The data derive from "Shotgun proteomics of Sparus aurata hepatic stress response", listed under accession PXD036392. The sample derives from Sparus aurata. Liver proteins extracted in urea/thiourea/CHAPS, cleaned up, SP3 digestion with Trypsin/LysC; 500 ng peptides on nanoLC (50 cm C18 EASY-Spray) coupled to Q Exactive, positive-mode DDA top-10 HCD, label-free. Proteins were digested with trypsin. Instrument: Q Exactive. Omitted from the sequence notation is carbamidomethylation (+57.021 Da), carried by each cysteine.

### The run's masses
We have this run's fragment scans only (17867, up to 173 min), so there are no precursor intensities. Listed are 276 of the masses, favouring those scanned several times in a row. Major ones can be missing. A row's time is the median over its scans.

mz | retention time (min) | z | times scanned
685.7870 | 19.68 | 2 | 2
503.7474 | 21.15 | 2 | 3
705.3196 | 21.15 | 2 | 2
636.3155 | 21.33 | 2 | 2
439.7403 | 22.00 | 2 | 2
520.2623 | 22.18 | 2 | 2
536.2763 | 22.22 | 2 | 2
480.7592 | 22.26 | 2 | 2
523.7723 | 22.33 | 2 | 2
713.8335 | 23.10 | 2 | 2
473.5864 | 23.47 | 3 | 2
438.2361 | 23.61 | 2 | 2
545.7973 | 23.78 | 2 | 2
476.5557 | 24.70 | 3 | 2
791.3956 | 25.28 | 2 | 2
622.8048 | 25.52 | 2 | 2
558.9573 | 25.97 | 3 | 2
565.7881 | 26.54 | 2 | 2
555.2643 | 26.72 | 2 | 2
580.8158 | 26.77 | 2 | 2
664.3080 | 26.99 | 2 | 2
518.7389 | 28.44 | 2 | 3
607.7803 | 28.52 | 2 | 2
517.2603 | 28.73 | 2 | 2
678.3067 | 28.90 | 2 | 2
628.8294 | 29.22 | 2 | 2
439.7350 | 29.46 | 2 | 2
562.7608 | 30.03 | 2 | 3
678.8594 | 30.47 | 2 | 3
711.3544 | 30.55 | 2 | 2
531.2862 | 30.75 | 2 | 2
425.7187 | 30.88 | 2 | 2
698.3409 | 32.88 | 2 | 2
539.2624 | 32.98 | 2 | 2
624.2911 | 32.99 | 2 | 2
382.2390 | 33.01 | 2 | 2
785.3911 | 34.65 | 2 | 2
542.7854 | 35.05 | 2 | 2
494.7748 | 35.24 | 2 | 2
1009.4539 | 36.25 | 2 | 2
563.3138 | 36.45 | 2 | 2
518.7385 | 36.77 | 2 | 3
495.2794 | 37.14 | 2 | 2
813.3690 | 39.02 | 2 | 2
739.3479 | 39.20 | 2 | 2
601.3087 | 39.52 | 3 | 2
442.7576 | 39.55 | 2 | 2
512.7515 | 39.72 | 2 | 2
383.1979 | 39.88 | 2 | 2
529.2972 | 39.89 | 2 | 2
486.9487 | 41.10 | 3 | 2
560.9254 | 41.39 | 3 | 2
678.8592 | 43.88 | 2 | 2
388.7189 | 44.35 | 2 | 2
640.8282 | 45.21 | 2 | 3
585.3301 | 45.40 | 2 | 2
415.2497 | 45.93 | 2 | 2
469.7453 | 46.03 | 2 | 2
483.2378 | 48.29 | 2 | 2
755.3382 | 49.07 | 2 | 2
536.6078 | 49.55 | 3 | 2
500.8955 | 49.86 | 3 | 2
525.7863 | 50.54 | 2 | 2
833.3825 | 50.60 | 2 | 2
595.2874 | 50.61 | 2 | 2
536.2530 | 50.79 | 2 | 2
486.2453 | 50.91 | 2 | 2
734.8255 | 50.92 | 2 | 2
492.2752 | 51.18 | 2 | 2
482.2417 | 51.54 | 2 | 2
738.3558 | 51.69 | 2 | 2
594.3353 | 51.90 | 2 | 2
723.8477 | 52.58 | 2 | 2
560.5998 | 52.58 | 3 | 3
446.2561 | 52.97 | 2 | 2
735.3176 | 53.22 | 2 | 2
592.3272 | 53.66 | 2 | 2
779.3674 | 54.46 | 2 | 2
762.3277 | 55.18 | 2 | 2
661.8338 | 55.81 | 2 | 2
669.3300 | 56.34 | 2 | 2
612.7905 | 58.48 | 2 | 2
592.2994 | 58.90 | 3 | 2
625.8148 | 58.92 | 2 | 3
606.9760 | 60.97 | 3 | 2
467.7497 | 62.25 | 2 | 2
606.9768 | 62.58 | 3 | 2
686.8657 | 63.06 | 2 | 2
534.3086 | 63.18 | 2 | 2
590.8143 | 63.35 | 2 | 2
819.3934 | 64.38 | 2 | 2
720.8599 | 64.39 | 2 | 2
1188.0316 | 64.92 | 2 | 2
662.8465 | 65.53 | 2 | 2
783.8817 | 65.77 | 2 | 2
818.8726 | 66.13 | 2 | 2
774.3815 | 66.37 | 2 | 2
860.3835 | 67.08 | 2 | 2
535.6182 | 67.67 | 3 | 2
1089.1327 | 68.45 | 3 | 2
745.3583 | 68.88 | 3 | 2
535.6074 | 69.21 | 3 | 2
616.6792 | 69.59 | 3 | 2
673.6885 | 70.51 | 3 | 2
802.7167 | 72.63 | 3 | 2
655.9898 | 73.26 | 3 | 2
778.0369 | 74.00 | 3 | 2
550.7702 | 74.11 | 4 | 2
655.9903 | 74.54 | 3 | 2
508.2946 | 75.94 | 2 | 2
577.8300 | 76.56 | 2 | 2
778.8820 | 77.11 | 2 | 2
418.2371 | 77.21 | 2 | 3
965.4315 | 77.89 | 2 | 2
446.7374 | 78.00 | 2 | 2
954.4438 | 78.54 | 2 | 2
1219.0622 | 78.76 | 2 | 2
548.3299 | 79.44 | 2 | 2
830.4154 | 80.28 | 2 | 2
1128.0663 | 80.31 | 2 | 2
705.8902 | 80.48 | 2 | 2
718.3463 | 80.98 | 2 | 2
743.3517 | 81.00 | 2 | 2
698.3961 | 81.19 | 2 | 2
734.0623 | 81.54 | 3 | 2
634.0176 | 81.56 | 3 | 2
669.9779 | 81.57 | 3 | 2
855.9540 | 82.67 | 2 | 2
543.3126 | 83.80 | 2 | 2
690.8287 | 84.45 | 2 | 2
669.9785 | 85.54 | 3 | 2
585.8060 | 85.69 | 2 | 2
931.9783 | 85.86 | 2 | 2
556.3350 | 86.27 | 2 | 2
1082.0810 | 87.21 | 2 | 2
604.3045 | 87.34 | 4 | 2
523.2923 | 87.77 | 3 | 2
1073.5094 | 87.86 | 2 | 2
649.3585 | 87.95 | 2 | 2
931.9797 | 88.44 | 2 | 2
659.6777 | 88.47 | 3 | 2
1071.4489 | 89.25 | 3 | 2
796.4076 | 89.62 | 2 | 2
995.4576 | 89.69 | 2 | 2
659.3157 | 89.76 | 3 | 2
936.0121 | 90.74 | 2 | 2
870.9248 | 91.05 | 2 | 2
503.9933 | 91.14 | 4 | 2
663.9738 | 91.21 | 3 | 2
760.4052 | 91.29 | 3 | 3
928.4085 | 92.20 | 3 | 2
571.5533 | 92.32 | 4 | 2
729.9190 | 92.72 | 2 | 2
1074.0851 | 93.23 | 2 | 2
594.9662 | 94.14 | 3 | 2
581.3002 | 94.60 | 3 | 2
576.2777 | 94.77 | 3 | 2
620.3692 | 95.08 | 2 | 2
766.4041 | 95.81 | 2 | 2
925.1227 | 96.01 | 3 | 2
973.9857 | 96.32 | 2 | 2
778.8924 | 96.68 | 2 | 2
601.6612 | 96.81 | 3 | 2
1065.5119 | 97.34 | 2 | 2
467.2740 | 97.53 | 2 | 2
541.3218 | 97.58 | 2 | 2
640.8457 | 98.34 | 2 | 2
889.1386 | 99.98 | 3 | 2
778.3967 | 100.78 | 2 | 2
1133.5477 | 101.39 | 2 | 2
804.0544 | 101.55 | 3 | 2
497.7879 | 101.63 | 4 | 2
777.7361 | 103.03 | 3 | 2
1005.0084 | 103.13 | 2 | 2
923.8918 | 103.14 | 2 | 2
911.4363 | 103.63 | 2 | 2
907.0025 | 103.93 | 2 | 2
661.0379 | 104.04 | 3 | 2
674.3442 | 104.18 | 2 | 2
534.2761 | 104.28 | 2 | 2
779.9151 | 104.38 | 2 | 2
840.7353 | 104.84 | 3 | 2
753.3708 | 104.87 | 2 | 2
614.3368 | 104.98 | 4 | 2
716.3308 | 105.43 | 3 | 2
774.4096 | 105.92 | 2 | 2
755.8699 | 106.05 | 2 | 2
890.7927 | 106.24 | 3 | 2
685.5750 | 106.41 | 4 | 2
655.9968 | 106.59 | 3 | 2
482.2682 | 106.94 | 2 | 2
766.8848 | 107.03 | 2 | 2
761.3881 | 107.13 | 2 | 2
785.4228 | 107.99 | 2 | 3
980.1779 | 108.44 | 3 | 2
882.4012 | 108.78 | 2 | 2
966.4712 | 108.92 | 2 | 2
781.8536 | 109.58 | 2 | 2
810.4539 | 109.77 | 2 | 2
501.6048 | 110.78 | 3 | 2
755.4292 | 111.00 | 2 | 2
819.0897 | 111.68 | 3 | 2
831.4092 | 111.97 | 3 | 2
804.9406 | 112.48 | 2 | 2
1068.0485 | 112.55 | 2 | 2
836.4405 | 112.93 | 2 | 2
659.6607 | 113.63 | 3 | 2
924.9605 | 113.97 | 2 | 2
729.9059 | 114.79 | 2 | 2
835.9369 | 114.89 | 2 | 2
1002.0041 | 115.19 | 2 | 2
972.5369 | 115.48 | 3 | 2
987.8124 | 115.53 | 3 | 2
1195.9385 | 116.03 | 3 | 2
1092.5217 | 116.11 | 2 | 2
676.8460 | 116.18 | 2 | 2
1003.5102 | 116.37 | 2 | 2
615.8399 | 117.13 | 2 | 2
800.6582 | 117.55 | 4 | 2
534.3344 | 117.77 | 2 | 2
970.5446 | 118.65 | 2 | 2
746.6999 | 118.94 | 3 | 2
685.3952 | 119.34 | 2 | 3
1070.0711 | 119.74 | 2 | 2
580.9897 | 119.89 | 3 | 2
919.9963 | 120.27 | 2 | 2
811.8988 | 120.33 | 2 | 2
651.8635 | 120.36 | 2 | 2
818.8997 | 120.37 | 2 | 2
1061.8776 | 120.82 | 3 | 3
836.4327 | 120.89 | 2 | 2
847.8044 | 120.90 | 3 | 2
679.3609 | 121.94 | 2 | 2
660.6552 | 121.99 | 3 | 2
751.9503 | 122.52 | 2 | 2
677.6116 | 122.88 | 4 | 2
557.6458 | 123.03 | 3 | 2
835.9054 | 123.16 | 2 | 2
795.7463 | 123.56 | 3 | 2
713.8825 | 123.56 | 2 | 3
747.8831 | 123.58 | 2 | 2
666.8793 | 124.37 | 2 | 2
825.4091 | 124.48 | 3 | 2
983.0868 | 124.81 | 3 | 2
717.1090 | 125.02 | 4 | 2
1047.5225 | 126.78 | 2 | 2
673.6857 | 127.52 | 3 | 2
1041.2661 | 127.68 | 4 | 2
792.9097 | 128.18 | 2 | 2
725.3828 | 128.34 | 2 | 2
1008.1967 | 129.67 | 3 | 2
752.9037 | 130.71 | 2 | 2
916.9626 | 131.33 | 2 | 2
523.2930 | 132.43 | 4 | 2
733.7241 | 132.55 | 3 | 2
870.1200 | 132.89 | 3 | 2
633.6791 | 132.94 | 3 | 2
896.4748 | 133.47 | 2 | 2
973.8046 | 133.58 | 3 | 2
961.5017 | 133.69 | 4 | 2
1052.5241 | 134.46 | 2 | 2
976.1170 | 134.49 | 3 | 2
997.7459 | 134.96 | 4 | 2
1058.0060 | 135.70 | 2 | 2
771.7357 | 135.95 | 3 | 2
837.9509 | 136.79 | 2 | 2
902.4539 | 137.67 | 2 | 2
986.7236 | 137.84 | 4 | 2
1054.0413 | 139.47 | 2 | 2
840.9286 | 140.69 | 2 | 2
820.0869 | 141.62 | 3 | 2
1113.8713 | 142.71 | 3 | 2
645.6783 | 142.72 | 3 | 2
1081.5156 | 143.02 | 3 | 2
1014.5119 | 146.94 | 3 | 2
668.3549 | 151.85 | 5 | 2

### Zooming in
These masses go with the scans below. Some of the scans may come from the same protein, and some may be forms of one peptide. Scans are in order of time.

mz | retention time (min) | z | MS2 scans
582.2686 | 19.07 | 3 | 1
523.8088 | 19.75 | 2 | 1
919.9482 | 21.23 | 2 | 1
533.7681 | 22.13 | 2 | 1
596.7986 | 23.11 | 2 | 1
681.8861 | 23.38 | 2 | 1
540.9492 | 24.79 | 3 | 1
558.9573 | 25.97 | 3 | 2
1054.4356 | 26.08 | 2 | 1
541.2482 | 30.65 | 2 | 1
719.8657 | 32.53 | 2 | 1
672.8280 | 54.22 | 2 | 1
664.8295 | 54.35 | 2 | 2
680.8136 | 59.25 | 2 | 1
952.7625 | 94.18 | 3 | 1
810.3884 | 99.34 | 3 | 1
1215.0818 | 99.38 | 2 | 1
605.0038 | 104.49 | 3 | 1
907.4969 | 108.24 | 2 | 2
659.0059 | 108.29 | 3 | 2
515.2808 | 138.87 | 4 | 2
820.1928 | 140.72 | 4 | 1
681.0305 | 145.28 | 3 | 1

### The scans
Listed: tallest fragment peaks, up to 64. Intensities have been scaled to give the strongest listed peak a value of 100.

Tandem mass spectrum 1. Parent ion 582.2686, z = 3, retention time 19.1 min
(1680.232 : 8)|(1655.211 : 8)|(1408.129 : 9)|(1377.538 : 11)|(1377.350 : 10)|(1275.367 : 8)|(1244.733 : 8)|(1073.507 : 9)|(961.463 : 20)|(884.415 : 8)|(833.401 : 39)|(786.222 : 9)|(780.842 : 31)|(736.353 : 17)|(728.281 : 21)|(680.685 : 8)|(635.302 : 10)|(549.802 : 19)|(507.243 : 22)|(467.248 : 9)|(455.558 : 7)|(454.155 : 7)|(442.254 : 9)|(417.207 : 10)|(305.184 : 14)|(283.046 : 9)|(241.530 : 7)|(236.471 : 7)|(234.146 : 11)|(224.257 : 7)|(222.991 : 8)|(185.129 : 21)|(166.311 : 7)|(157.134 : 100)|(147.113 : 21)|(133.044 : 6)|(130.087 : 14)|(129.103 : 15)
Likeliest peptide: AISCSHQGAPTQSDASK
Estimated confidence: very strong, 99%
Protein: Filamin A (flna, A0A671TL89)
Annotated peaks: {"147.113": "y1", "234.146": "y2", "305.184": "y3", "507.243": "y5", "635.302": "y6", "736.353": "y7", "833.401": "y8", "417.207": "y8++", "961.463": "y10", "780.842": "y15++", "185.129": "b2", "129.103": "y1-H2O", "130.087": "y1-NH3", "157.134": "a2", "133.044": "imm(C(cam))"}

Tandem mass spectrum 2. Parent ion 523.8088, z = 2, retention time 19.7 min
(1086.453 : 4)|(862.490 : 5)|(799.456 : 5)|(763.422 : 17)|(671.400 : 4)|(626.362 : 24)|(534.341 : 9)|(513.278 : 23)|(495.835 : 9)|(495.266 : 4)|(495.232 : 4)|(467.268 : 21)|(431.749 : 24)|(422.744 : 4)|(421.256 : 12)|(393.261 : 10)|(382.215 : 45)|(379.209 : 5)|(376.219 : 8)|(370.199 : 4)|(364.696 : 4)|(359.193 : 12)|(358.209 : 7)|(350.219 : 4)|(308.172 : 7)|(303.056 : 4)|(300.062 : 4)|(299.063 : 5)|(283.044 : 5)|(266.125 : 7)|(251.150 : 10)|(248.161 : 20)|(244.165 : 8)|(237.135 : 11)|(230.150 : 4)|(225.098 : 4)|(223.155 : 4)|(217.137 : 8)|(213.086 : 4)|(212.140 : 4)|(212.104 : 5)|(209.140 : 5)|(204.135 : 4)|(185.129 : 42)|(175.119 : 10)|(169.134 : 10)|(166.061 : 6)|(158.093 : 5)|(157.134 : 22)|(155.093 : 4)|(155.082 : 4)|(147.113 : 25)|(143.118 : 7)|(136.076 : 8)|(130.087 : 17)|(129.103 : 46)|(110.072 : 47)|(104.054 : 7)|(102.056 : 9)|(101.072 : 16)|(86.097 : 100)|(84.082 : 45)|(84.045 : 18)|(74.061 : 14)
Likeliest peptide: IAVHLHQTK
Estimated confidence: very strong, 99%
Protein: Cellular retinoic acid-binding protein 1 (RBP2, A0A185NW17)
Annotated peaks: {"147.113": "y1", "248.161": "y2", "376.219": "y3", "513.278": "y4", "626.362": "y5", "763.422": "y6", "382.215": "y6++", "862.490": "y7", "431.749": "y7++", "467.268": "y8++", "185.129": "b2", "421.256": "b4", "534.341": "b5", "671.400": "b6", "799.456": "b7", "129.103": "y1-H2O", "130.087": "y1-NH3", "230.150": "y2-H2O", "358.209": "y3-H2O", "359.193": "y3-NH3", "495.266": "y4-H2O", "422.744": "y7-H2O++", "157.134": "a2", "393.261": "a4", "209.140": "internal VH-CO", "223.155": "internal HL-CO", "237.135": "internal VH", "251.150": "internal HL", "266.125": "internal HQ", "308.172": "internal AVH", "350.219": "internal VHL", "379.209": "internal LHQ", "74.061": "imm(T)", "84.045": "imm(Q-NH3)", "84.082": "imm(K-NH3)", "86.097": "imm(L/I)", "101.072": "imm(Q)", "110.072": "imm(H)"}

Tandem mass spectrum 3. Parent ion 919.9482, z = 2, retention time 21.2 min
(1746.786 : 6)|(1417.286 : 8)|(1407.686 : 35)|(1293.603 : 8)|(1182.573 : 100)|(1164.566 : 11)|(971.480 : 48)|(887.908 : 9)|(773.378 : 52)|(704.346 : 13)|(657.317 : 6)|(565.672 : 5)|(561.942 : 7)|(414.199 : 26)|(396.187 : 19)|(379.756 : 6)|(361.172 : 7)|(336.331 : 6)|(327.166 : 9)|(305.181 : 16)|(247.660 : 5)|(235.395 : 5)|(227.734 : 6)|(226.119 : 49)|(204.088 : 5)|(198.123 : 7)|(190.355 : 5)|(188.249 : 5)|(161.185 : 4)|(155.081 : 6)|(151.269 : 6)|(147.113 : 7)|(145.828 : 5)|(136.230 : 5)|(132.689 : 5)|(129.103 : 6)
Likeliest peptide: ATATSPQPNPTPQQN(+0.98)GTK
Estimated confidence: strong, 85%
Protein: Translocase of outer mitochondrial membrane 34 (tomm34, A0A671URR4)
Annotated peaks: {"147.113": "y1", "305.181": "y3", "773.378": "y7", "971.480": "y9", "1182.573": "y11", "1407.686": "y13", "704.346": "y13++", "657.317": "b7", "129.103": "y1-H2O", "1164.566": "y11-H2O", "1293.603": "y12-NH3", "155.081": "b2-H2O", "226.119": "b3-H2O", "327.166": "b4-H2O", "414.199": "b5-H2O", "361.172": "internal TATS"}

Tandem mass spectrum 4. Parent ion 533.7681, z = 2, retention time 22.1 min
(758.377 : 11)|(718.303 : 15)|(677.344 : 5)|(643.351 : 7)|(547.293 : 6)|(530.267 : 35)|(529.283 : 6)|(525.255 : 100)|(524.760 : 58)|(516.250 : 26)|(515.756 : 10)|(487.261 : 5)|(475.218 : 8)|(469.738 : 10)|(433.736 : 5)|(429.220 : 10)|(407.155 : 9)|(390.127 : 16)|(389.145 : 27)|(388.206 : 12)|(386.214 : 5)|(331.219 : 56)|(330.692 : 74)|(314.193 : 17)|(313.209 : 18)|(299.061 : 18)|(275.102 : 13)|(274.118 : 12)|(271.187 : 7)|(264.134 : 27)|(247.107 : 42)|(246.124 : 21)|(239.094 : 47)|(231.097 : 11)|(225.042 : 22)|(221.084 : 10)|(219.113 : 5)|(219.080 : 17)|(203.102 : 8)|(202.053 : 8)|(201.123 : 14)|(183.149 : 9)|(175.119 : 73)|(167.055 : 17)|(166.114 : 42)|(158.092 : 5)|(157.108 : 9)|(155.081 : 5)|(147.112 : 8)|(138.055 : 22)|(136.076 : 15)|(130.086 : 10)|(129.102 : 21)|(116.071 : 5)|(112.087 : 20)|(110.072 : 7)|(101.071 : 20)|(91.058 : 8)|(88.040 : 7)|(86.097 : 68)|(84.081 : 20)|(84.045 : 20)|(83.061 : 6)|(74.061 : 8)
Likeliest peptide: QYDITDRR
Estimated confidence: very strong, 99%
Protein: Methanethiol oxidase (SELENBP1, A0A671U4Y0)
Annotated peaks: {"175.119": "y1", "331.219": "y2", "547.293": "y4", "330.692": "y5++", "388.206": "y6++", "469.738": "y7++", "407.155": "b3", "157.108": "y1-H2O", "158.092": "y1-NH3", "313.209": "y2-H2O", "314.193": "y2-NH3", "429.220": "y3-NH3", "529.283": "y4-H2O", "530.267": "y4-NH3", "643.351": "y5-NH3", "758.377": "y6-NH3", "274.118": "b2-H2O", "275.102": "b2-NH3", "389.145": "b3-H2O", "390.127": "b3-NH3", "718.303": "b6-H2O", "101.071": "a1", "264.134": "a2", "524.760": "precursor-H2O++", "525.255": "precursor-NH3++", "74.061": "imm(T)", "84.045": "imm(Q-NH3)", "86.097": "imm(L/I)", "88.040": "imm(D)", "112.087": "imm(R-NH3)", "136.076": "imm(Y)"}

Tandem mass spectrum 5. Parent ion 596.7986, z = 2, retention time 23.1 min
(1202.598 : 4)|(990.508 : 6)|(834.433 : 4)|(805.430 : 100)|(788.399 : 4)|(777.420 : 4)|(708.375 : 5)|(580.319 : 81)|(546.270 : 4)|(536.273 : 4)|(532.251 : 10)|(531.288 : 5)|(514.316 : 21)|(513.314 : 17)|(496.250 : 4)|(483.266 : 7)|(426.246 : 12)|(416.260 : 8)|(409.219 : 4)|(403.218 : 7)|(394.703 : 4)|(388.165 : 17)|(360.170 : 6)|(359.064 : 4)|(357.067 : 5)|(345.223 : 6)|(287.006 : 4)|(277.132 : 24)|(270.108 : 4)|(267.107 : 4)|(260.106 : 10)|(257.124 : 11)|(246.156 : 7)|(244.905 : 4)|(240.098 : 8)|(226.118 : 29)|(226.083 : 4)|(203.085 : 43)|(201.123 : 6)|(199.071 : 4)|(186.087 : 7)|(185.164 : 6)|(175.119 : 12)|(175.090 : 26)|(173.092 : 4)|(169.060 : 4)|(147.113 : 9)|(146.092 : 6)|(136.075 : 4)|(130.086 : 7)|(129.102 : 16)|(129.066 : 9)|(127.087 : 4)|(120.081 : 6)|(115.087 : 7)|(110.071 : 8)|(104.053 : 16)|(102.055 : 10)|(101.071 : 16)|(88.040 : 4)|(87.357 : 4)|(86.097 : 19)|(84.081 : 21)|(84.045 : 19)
Likeliest peptide: MAGQPQPGPPGR
Estimated confidence: very strong, 99%
Protein: SEC24 homolog A, COPII coat complex component (SEC24A, A0A671Y1X2)
Annotated peaks: {"175.119": "y1", "426.246": "y4", "483.266": "y5", "580.319": "y6", "708.375": "y7", "805.430": "y8", "403.218": "y8++", "990.508": "y10", "203.085": "b2", "260.106": "b3", "388.165": "b4", "409.219": "y4-NH3", "788.399": "y8-NH3", "394.703": "y8-NH3++", "175.090": "a2", "360.170": "a4", "129.066": "internal AG", "186.087": "internal GQ", "226.118": "internal QP", "257.124": "internal AGQ", "84.045": "imm(Q-NH3)", "101.071": "imm(Q)", "104.053": "imm(M)"}

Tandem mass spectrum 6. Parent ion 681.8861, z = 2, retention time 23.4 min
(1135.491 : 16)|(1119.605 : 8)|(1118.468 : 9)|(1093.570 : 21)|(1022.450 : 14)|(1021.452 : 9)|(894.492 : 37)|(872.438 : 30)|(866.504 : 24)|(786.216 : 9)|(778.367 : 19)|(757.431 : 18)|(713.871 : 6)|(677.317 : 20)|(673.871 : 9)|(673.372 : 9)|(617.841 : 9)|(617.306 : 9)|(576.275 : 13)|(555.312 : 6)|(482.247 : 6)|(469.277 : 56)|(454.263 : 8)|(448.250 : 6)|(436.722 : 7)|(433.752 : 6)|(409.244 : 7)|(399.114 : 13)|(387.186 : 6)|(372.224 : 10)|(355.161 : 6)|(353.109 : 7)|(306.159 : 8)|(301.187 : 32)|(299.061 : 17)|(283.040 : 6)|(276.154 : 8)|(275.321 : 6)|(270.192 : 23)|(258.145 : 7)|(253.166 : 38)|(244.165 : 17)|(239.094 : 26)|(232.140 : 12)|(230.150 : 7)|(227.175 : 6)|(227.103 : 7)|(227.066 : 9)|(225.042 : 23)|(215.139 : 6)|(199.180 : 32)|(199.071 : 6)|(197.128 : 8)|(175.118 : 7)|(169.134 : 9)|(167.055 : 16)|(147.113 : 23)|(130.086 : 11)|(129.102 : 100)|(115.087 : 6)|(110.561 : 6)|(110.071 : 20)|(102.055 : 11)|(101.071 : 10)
Likeliest peptide: LRPLYNHPAGPK
Estimated confidence: very strong, 99%
Protein: Mitochondrial pyruvate carrier (MPC2, A0A671V4Z2)
Annotated peaks: {"147.113": "y1", "244.165": "y2", "301.187": "y3", "372.224": "y4", "469.277": "y5", "1093.570": "y10", "270.192": "b2", "757.431": "b6", "894.492": "b7", "1119.605": "b10", "129.102": "y1-H2O", "130.086": "y1-NH3", "253.166": "b2-NH3", "866.504": "a7", "673.372": "precursor-NH3++", "110.071": "imm(H)", "673.871": "precursor-NH3++ iso1"}
Likely co-fragmented peptide: ILNDQTTTNEGR [z=2] - y1 175.118, b2 227.175, y2 232.140, y5 576.275, y6 677.317, y7 778.367, y9 1021.452, y10 1135.491

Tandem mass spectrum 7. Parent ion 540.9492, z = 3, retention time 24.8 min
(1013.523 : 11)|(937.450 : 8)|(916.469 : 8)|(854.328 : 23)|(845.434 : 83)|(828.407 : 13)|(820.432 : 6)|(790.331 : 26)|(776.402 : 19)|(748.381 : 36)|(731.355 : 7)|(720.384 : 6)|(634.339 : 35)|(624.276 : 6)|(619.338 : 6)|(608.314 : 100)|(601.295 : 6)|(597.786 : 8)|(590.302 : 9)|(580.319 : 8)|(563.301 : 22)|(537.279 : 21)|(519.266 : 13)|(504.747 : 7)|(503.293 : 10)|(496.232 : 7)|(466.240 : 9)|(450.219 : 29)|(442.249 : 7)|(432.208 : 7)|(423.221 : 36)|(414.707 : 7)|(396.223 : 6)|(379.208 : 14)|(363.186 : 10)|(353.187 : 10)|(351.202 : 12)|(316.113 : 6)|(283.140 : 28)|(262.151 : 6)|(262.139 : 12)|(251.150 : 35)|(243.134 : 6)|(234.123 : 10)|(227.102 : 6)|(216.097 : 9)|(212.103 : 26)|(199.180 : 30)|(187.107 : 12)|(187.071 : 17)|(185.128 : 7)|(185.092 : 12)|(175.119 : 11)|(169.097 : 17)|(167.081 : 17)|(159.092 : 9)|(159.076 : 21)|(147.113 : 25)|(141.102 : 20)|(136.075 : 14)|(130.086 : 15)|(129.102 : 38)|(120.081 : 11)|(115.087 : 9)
Likeliest peptide: LHQSAAPAPNALSTDK
Estimated confidence: very strong, 99%
Protein: Filamin A (flna, A0A671TL89)
Annotated peaks: {"147.113": "y1", "262.139": "y2", "363.186": "y3", "450.219": "y4", "563.301": "y5", "634.339": "y6", "748.381": "y7", "845.434": "y8", "423.221": "y8++", "916.469": "y9", "1013.523": "y10", "251.150": "b2", "379.208": "b3", "466.240": "b4", "537.279": "b5", "608.314": "b6", "353.187": "b7++", "776.402": "b8", "129.102": "y1-H2O", "130.086": "y1-NH3", "432.208": "y4-H2O", "731.355": "y7-NH3", "828.407": "y8-NH3", "414.707": "y8-NH3++", "519.266": "b5-H2O", "590.302": "b6-H2O", "580.319": "a6", "141.102": "internal AP-CO", "159.076": "internal SA", "169.097": "internal AP", "185.128": "internal AL", "212.103": "internal PN", "216.097": "internal QS", "283.140": "internal APN", "396.223": "internal PNAL"}

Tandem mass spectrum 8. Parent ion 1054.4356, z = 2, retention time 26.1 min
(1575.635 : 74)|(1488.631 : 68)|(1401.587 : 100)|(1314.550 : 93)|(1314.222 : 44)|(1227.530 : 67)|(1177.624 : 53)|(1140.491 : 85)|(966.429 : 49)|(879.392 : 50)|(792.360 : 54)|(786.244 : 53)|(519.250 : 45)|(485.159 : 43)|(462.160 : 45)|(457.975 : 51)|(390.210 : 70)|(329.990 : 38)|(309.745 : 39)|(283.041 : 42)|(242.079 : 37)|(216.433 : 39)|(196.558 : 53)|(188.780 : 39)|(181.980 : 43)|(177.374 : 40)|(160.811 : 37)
Likeliest peptide: VDGSSSSSSSSSSSSSWEQSR
Estimated confidence: very strong, 99%
Protein: a variant or close relative of Ig-like domain-containing protein (A0A671TI55)
Annotated peaks: {"390.210": "y3", "519.250": "y4", "792.360": "y6", "879.392": "y7", "966.429": "y8", "1140.491": "y10", "1227.530": "y11", "1314.550": "y12", "1401.587": "y13", "1488.631": "y14", "1575.635": "y15"}

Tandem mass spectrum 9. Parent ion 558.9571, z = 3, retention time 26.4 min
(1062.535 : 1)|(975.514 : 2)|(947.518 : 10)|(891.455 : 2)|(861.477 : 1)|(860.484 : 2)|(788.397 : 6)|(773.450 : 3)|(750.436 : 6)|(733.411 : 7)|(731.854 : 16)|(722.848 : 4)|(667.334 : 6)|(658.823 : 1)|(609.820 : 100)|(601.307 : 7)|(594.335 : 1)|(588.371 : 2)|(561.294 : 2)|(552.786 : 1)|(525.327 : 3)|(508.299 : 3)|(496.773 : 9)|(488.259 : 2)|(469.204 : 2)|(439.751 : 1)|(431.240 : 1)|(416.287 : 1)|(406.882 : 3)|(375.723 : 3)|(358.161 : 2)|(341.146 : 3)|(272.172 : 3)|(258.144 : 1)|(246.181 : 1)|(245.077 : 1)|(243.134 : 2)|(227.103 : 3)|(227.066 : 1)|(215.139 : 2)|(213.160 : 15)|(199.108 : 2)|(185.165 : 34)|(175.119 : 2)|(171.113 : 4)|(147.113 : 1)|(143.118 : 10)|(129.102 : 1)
Likeliest peptide: VLEDPENQPQPRPR
Estimated confidence: very strong, 99%
Protein: Methanethiol oxidase (SELENBP1, A0A671U4Y0)
Annotated peaks: {"175.119": "y1", "272.172": "y2", "525.327": "y4", "750.436": "y6", "375.723": "y6++", "439.751": "y7++", "496.773": "y8++", "561.294": "y9++", "609.820": "y10++", "667.334": "y11++", "731.854": "y12++", "788.397": "y13++", "213.160": "b2", "508.299": "y4-NH3", "733.411": "y6-NH3", "861.477": "y7-NH3", "431.240": "y7-NH3++", "975.514": "y8-NH3", "488.259": "y8-NH3++", "552.786": "y9-NH3++", "601.307": "y10-NH3++", "658.823": "y11-NH3++", "722.848": "y12-H2O++", "185.165": "a2", "199.108": "internal PE-CO", "215.139": "internal LE-CO", "227.066": "internal ED-H2O", "227.103": "internal PE", "243.134": "internal LE", "245.077": "internal ED", "341.146": "internal PEN", "358.161": "internal LED", "469.204": "internal PENQ"}

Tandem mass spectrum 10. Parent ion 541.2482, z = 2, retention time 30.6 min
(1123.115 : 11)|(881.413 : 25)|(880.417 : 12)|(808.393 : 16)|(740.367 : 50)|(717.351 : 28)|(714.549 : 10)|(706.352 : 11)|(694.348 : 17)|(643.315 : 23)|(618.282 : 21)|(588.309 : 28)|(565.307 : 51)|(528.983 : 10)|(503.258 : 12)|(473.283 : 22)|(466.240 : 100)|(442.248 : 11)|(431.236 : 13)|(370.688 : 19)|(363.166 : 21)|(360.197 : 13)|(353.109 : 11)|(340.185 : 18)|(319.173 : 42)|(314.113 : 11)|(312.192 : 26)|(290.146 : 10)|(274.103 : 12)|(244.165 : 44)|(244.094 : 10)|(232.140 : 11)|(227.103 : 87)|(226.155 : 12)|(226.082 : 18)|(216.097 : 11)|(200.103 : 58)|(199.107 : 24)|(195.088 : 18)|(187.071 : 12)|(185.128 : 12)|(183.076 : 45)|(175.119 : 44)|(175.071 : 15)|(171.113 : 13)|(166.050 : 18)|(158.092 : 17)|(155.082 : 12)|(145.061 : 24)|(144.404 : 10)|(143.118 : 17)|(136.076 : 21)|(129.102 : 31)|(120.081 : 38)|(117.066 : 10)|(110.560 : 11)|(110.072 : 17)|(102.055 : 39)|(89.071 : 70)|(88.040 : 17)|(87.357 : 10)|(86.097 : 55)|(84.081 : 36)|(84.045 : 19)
Likeliest peptide: SGENEVFSGR
Estimated confidence: very strong, 99%
Protein: Eukaryotic translation initiation factor 4B (EIF4B, A0A671XHA2)
Annotated peaks: {"175.119": "y1", "232.140": "y2", "319.173": "y3", "466.240": "y4", "565.307": "y5", "694.348": "y6", "808.393": "y7", "145.061": "b2", "274.103": "b3", "158.092": "y1-NH3", "117.066": "a2", "84.045": "imm(E-H2O)", "102.055": "imm(E)", "120.081": "imm(F)"}
Likely co-fragmented peptide: AQYEDIANR [z=2] - b2 200.103, y3 360.197, b3 363.166, y4 473.283, y5 588.309, y6 717.351, y7 880.417

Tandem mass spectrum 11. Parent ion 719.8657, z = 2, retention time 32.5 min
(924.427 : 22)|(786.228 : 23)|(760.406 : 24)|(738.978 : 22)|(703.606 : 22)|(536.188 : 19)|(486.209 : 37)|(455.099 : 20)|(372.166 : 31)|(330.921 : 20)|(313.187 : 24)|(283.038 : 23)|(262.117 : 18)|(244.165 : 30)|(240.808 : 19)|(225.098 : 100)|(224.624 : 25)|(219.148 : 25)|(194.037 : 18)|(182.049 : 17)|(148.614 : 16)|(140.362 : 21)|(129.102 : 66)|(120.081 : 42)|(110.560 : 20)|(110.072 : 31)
Likeliest peptide: SHFNPNWKPSKP
Estimated confidence: strong, 90%
Protein: Homogentisate 1,2-dioxygenase (HGD, A0A671WGN9)
Annotated peaks: {"244.165": "y2", "225.098": "b2", "372.166": "b3", "486.209": "b4", "313.187": "y3-H2O", "262.117": "internal FN", "110.072": "imm(H)", "120.081": "imm(F)"}

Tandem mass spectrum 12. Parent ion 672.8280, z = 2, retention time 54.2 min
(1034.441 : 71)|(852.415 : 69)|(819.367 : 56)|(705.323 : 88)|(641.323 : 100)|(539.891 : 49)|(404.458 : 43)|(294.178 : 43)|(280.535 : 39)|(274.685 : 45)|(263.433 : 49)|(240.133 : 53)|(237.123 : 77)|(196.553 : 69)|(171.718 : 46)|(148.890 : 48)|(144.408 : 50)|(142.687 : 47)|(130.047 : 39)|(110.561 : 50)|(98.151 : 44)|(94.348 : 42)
Likeliest peptide: EPISVNPAQM(+15.99)DK
Estimated confidence: weak, 60%
Protein: Carbonic anhydrase (cahz, A0A671VMP8), if the peptide is right
Annotated peaks: {"705.323": "y6", "819.367": "y7", "641.323": "y6-CH4SO"}

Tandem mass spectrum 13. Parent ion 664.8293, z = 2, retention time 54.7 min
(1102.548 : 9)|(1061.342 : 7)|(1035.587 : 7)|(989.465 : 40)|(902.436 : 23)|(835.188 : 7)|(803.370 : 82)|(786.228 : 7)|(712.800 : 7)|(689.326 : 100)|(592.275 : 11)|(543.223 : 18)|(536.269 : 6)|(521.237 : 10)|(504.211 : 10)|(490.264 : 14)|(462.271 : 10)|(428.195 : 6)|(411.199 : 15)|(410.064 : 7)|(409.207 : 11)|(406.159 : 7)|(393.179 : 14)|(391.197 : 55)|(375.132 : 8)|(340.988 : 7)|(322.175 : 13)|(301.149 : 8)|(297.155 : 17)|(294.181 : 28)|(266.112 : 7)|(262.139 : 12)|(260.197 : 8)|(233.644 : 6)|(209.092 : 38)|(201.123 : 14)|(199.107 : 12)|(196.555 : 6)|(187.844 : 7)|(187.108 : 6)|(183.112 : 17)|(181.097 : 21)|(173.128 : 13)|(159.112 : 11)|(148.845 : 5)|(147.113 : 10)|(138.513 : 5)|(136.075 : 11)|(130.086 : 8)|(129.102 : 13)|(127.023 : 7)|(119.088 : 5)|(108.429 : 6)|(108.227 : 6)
Likeliest peptide: EPISVNPAQMDK
Estimated confidence: very strong, 99%
Protein: Carbonic anhydrase (cahz, A0A671VMP8)
Annotated peaks: {"147.113": "y1", "262.139": "y2", "393.179": "y3", "521.237": "y4", "592.275": "y5", "689.326": "y6", "803.370": "y7", "902.436": "y8", "989.465": "y9", "1102.548": "y10", "129.102": "y1-H2O", "130.086": "y1-NH3", "504.211": "y4-NH3", "209.092": "b2-H2O", "322.175": "b3-H2O", "409.207": "b4-H2O", "199.107": "a2", "159.112": "internal SV-CO", "173.128": "internal IS-CO", "183.112": "internal IS-H2O", "187.108": "internal SV", "201.123": "internal IS", "297.155": "internal PAQ", "301.149": "internal SVN", "375.132": "internal QMD", "411.199": "internal NPAQ", "428.195": "internal PAQM", "543.223": "internal PAQMD"}

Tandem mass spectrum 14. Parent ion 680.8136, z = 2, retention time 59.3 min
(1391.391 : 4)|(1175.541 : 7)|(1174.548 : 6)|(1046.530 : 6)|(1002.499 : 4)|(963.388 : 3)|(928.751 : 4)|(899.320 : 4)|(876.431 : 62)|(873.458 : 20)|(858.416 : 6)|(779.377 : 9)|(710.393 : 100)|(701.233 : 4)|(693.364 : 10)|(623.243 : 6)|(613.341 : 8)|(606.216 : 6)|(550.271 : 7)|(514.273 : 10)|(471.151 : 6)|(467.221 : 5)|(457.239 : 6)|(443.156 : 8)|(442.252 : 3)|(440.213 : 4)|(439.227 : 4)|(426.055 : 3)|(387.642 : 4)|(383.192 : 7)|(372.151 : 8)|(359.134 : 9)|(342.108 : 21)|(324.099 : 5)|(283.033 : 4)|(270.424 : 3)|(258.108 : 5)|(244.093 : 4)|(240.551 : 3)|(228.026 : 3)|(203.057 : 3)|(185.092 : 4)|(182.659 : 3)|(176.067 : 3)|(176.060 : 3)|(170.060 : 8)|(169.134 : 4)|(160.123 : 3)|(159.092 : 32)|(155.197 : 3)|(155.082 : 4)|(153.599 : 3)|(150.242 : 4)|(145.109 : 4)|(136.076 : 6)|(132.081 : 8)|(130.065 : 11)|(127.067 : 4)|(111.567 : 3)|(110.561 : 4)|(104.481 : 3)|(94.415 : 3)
Likeliest peptide: WGDEYPVANGPR
Estimated confidence: strong, 90%
Protein: Carbonic anhydrase (cahz, A0A671VMP8)
Annotated peaks: {"514.273": "y5", "613.341": "y6", "710.393": "y7", "873.458": "y8", "1002.499": "y9", "1174.548": "y11", "359.134": "b3", "693.364": "y7-NH3", "155.082": "internal GP", "439.227": "internal PVANG", "136.076": "imm(Y)", "159.092": "imm(W)", "1175.541": "y11 iso1"}

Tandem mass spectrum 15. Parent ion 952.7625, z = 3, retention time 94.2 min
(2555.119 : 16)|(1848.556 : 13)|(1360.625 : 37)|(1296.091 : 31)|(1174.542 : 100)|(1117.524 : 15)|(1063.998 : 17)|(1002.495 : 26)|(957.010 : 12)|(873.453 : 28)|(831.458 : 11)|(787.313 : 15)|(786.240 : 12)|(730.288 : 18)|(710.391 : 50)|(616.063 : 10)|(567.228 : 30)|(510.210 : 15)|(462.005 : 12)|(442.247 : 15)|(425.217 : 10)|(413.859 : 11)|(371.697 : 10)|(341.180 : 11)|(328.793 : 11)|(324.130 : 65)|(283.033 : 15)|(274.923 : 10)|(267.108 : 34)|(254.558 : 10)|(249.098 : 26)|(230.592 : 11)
Relative to scan 14, the neutral mass is about 1495.65 Da heavier. The peaks in common include scan 14's y7, y8, y9 and y11.
Likeliest peptide: (+42.01)-SHGWGYGPTNGPDKWGDEYPVANGPR
Estimated confidence: strong, 90%
Protein: Carbonic anhydrase (cahz, A0A671VMP8)
Annotated peaks: {"710.391": "y7", "873.453": "y8", "1002.495": "y9", "1117.524": "y10", "1174.542": "y11", "1360.625": "y12", "1063.998": "y20++", "267.108": "b2", "324.130": "b3", "510.210": "b4", "567.228": "b5", "730.288": "b6", "787.313": "b7", "249.098": "b2-H2O", "341.180": "internal PDK"}

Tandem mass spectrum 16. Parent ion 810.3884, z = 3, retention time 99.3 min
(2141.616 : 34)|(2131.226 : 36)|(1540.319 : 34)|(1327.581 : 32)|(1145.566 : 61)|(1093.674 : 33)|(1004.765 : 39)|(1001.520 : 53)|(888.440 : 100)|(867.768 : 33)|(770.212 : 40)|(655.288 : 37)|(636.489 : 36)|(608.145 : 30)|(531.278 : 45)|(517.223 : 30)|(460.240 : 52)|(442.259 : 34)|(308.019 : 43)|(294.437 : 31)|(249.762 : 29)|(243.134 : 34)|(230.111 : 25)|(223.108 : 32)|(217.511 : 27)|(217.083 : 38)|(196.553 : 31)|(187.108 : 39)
Likeliest peptide: SETQAPEEEVAIADVTVEAPTDK
Estimated confidence: weak, 60%
Protein: Sorting nexin-1 (SNX1, A0A671VPE9), if the peptide is right
Annotated peaks: {"460.240": "y4", "531.278": "y5", "1145.566": "y11", "217.083": "b2", "517.223": "b5", "655.288": "internal PEEEVA"}

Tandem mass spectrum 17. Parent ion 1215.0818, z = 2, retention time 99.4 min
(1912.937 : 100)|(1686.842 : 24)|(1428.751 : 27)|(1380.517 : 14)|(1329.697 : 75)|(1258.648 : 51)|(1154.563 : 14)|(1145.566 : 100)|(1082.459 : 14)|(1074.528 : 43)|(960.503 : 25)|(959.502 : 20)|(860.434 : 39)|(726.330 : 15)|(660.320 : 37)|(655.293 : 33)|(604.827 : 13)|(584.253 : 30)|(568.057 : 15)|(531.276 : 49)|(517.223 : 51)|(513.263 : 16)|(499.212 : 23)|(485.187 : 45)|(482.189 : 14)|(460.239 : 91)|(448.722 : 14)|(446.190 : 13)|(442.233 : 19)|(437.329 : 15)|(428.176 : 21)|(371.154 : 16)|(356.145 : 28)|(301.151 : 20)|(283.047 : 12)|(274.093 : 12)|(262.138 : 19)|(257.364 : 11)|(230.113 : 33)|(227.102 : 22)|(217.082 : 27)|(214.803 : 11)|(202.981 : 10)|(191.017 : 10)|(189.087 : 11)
Likeliest peptide: SETQAPEEEVAIADVTVEAPTDK
Estimated confidence: very strong, 99%
Protein: Sorting nexin-1 (SNX1, A0A671VPE9)
Annotated peaks: {"262.138": "y2", "460.239": "y4", "531.276": "y5", "660.320": "y6", "860.434": "y8", "959.502": "y9", "1074.528": "y10", "1145.566": "y11", "1258.648": "y12", "1329.697": "y13", "1428.751": "y14", "1686.842": "y16", "1912.937": "y18", "217.082": "b2", "446.190": "b4", "517.223": "b5", "442.233": "y4-H2O", "513.263": "y5-H2O", "428.176": "b4-H2O", "499.212": "b5-H2O", "1082.459": "b10-H2O", "189.087": "a2", "227.102": "internal PE", "230.113": "internal TQ", "301.151": "internal TQA", "356.145": "internal PEE", "485.187": "internal PEEE", "584.253": "internal PEEEV", "655.293": "internal PEEEVA"}

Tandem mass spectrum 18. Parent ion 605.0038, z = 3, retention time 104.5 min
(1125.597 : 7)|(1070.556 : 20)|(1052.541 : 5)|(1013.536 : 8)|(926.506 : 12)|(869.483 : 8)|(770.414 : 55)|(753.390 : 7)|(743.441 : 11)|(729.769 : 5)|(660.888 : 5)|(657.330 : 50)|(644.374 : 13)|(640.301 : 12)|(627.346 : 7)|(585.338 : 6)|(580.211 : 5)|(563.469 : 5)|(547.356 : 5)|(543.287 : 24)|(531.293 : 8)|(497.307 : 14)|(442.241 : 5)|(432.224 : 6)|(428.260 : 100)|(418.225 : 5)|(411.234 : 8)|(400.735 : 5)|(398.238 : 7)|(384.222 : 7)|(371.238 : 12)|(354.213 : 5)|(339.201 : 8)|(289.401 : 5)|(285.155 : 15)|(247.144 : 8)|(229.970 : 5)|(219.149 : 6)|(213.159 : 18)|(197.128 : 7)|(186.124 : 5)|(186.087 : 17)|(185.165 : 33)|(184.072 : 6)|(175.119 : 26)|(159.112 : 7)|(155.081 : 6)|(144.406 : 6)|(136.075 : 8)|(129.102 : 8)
Likeliest peptide: LVGQVFVGGSVINDGPVR
Estimated confidence: very strong, 99%
Protein: Methanethiol oxidase (SELENBP1, A0A671U4Y0)
Annotated peaks: {"175.119": "y1", "371.238": "y3", "186.124": "y3++", "428.260": "y4", "543.287": "y5", "657.330": "y6", "770.414": "y7", "869.483": "y8", "1013.536": "y10", "1070.556": "y11", "213.159": "b2", "398.238": "b4", "497.307": "b5", "644.374": "b6", "743.441": "b7", "354.213": "y3-NH3", "411.234": "y4-NH3", "640.301": "y6-NH3", "753.390": "y7-NH3", "1052.541": "y11-H2O", "627.346": "b6-NH3", "926.506": "b10-H2O", "185.165": "a2", "155.081": "internal GP", "186.087": "internal GQ", "197.128": "internal PV", "219.149": "internal VF-CO", "247.144": "internal VF", "285.155": "internal VGQ", "384.222": "internal VGQV", "432.224": "internal GQVF"}

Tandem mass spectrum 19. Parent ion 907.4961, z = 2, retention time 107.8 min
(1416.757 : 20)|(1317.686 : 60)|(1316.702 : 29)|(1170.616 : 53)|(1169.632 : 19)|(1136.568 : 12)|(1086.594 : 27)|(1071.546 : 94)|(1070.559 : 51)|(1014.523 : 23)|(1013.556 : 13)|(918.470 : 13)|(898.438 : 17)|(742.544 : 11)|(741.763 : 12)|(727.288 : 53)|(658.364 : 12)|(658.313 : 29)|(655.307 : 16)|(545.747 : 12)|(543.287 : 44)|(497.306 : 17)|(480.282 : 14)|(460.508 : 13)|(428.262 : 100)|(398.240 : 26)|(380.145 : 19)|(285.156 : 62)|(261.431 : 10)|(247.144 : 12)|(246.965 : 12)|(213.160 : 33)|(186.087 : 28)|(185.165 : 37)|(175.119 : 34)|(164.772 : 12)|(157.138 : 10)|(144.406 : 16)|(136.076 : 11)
Against scan 18, this peptide measures about 0.99 Da heavier. Recurring here: that scan's b2, b4, b5, y1, y4 and y5. Moved by the same mass: that scan's y6 to 658.313, y10 to 1014.523, y11 to 1071.546.
Likeliest peptide: LVGQVFVGGSVIN(+0.98)DGPVR
Estimated confidence: very strong, 99%
Protein: Methanethiol oxidase (SELENBP1, A0A671U4Y0)
Annotated peaks: {"175.119": "y1", "428.262": "y4", "543.287": "y5", "658.313": "y6", "1014.523": "y10", "1071.546": "y11", "1170.616": "y12", "1317.686": "y13", "1416.757": "y14", "213.160": "b2", "398.240": "b4", "497.306": "b5", "480.282": "b5-NH3", "185.165": "a2", "186.087": "internal GQ", "247.144": "internal VF", "285.156": "internal VGQ"}

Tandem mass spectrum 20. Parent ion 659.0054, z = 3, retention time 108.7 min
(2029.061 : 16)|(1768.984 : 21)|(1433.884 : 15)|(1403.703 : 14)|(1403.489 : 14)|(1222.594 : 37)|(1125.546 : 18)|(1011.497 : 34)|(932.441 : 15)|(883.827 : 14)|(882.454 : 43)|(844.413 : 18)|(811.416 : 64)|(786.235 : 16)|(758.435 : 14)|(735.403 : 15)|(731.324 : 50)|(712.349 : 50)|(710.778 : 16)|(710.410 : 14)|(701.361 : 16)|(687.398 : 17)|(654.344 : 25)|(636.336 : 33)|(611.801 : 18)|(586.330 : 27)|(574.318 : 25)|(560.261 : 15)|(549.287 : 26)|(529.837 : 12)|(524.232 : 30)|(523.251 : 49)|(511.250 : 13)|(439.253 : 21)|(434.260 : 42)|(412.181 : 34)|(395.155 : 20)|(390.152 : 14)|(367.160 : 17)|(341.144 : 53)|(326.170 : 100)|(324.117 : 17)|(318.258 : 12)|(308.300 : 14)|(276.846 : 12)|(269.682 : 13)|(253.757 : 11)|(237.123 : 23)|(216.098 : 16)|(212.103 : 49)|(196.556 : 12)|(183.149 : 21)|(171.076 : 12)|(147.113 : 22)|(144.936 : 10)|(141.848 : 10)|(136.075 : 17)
Likeliest peptide: QSPIDIVPNEAVYDSSLK
Estimated confidence: very strong, 99%
Protein: Carbonic anhydrase (cahz, A0A671VMP8)
Annotated peaks: {"147.113": "y1", "434.260": "y4", "549.287": "y5", "712.349": "y6", "811.416": "y7", "882.454": "y8", "1011.497": "y9", "1125.546": "y10", "1222.594": "y11", "611.801": "y11++", "216.098": "b2", "654.344": "b6", "523.251": "b5-H2O", "524.232": "b5-NH3", "636.336": "b6-H2O", "735.403": "b7-H2O", "326.170": "internal PID", "341.144": "internal PNE", "412.181": "internal PNEA", "439.253": "internal PIDI", "511.250": "internal PNEAV", "136.075": "imm(Y)"}

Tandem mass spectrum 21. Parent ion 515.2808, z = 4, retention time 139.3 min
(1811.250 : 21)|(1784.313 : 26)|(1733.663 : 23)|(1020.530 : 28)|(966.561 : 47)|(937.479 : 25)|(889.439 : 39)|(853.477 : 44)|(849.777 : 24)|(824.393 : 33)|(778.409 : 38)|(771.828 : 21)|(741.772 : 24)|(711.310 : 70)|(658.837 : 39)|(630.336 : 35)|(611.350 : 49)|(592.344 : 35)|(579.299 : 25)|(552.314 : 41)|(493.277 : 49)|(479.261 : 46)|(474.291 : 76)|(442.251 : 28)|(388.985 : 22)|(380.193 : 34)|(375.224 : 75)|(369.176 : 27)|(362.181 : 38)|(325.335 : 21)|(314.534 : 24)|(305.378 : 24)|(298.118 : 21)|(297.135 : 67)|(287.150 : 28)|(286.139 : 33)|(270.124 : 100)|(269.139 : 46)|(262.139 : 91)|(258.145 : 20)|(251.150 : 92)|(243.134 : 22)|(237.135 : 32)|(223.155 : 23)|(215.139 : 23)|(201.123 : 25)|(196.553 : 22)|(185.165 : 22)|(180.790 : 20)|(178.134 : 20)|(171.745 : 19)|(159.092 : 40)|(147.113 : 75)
Likeliest peptide: QWIEGDLLHLEIHVLDK
Estimated confidence: very strong, 99%
Protein: Cellular retinoic acid-binding protein 1 (RBP2, A0A185NW17)
Annotated peaks: {"147.113": "y1", "262.139": "y2", "375.224": "y3", "474.291": "y4", "611.350": "y5", "853.477": "y7", "966.561": "y8", "552.314": "y9++", "297.135": "b2-H2O", "298.118": "b2-NH3", "711.310": "b6-H2O", "824.393": "b7-H2O", "937.479": "b8-H2O", "658.837": "b11-H2O++", "287.150": "a2", "215.139": "internal IE-CO", "223.155": "internal LH-CO", "237.135": "internal HV", "243.134": "internal IE", "251.150": "internal LH", "286.139": "internal GDL", "362.181": "internal HLE-H2O", "380.193": "internal HLE", "479.261": "internal DLLH", "493.277": "internal LHLE", "159.092": "imm(W)"}

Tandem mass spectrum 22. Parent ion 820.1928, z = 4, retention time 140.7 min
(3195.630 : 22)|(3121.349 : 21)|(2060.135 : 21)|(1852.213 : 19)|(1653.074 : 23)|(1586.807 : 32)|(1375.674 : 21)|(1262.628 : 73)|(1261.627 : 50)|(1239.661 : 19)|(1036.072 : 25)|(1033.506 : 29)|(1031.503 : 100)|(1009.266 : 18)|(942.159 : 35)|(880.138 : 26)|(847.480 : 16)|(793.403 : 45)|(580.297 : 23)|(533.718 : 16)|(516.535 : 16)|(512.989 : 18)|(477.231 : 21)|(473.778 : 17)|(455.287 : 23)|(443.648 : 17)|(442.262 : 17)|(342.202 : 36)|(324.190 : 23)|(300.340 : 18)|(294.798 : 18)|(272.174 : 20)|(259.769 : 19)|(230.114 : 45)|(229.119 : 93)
Likeliest peptide: EVLLWLFRPPLQAEPLSEKPNLTEGSGEK
Estimated confidence: strong, 90%
Protein: Phosphoribosylformylglycinamidine synthase (PFAS, A0A671VX58)
Annotated peaks: {"477.231": "y5", "1031.503": "y10", "580.297": "y11++", "1375.674": "y13", "793.403": "y15++", "229.119": "b2", "342.202": "b3", "455.287": "b4", "230.114": "y5-H2O++", "324.190": "b3-H2O"}

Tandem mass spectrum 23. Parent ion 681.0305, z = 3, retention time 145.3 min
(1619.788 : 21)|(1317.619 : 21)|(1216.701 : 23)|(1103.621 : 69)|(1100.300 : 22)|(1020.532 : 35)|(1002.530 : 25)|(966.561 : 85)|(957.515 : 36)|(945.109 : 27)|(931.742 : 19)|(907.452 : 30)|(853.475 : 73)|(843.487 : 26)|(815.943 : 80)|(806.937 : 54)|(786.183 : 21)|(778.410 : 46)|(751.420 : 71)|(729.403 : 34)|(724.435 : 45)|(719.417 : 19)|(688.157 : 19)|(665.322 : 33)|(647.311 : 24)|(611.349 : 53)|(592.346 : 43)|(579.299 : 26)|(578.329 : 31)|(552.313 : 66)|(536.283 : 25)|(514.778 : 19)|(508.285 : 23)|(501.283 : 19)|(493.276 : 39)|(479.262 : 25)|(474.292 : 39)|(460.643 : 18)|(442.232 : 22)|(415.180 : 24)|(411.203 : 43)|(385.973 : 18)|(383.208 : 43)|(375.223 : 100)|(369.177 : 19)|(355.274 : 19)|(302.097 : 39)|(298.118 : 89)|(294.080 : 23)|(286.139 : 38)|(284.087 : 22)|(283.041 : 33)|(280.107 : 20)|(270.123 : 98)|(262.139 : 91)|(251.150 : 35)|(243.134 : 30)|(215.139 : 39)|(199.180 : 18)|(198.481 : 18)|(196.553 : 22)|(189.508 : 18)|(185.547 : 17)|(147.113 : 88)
Relative to scan 21, this peptide measures about 17.02 Da lighter. Recurring here: scan 21's y1, y2, y3, y4, y5, y7, y8 and y9++.
Likeliest peptide: (-17.03)-QWIEGDLLHLEIHVLDK
Estimated confidence: very strong, 99%
Protein: Cellular retinoic acid-binding protein 1 (RBP2, A0A185NW17)
Annotated peaks: {"147.113": "y1", "262.139": "y2", "375.223": "y3", "474.292": "y4", "611.349": "y5", "724.435": "y6", "853.475": "y7", "966.561": "y8", "1103.621": "y9", "552.313": "y9++", "1216.701": "y10", "751.420": "y13++", "815.943": "y14++", "298.118": "b2", "411.203": "b3", "806.937": "y14-H2O++", "280.107": "b2-H2O", "270.123": "a2", "383.208": "a3", "215.139": "internal IE-CO", "243.134": "internal IE", "251.150": "internal LH", "284.087": "internal EGD-H2O", "286.139": "internal GDL", "302.097": "internal EGD", "415.180": "internal IEGD", "479.262": "internal DLLH", "493.276": "internal LHLE"}

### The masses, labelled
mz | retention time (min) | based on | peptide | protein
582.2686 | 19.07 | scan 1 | AISCSHQGAPTQSDASK | flna
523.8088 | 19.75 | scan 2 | IAVHLHQTK | RBP2
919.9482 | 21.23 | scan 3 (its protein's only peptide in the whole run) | ATATSPQPNPTPQQN(+0.98)GTK | tomm34 (rests on one peptide)
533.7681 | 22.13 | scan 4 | QYDITDRR | SELENBP1
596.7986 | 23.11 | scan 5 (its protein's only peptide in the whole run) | MAGQPQPGPPGR | SEC24A (rests on one peptide)
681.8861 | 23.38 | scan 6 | LRPLYNHPAGPK | MPC2
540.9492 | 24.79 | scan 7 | LHQSAAPAPNALSTDK | flna
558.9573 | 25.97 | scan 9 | VLEDPENQPQPRPR | SELENBP1
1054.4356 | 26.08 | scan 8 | VDGSSSSSSSSSSSSSWEQSR | a variant or close relative of Ig-like domain-containing protein (A0A671TI55)
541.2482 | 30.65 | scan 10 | SGENEVFSGR | EIF4B
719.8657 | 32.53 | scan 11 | SHFNPNWKPSKP | HGD
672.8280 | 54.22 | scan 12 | EPISVNPAQM(+15.99)DK (uncertain) | cahz, if the peptide is right
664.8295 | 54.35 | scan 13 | EPISVNPAQMDK | cahz
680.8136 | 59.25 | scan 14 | WGDEYPVANGPR | cahz
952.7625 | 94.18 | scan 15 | (+42.01)-SHGWGYGPTNGPDKWGDEYPVANGPR | cahz
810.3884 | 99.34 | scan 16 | SETQAPEEEVAIADVTVEAPTDK (uncertain) | SNX1, if the peptide is right
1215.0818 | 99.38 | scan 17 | SETQAPEEEVAIADVTVEAPTDK | SNX1
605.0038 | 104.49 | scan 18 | LVGQVFVGGSVINDGPVR | SELENBP1
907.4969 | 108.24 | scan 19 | LVGQVFVGGSVIN(+0.98)DGPVR | SELENBP1
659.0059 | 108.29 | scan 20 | QSPIDIVPNEAVYDSSLK | cahz
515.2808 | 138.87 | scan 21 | QWIEGDLLHLEIHVLDK | RBP2
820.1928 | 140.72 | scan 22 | EVLLWLFRPPLQAEPLSEKPNLTEGSGEK | PFAS
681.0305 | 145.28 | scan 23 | (-17.03)-QWIEGDLLHLEIHVLDK | RBP2

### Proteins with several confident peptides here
- Scans 1 and 7: 2 peptides of Filamin A (flna, A0A671TL89). These scans cover residues 8-23 and 2458-2474 of its 2561 residues.
- Scans 2, 21 and 23: 2 peptides of Cellular retinoic acid-binding protein 1 (RBP2, A0A185NW17). These scans cover residues 33-41 and 109-125 of its 135 residues.
- Scans 4, 9, 18 and 19: 3 peptides of Methanethiol oxidase (SELENBP1, A0A671U4Y0). These scans cover residues 322-329 and 333-364 of its 460 residues.
- Scans 13, 14, 15 and 20: 4 peptides of Carbonic anhydrase (cahz, A0A671VMP8). These scans cover residues 2-45 and 213-224 of its 273 residues. Scan 12 may belong here too.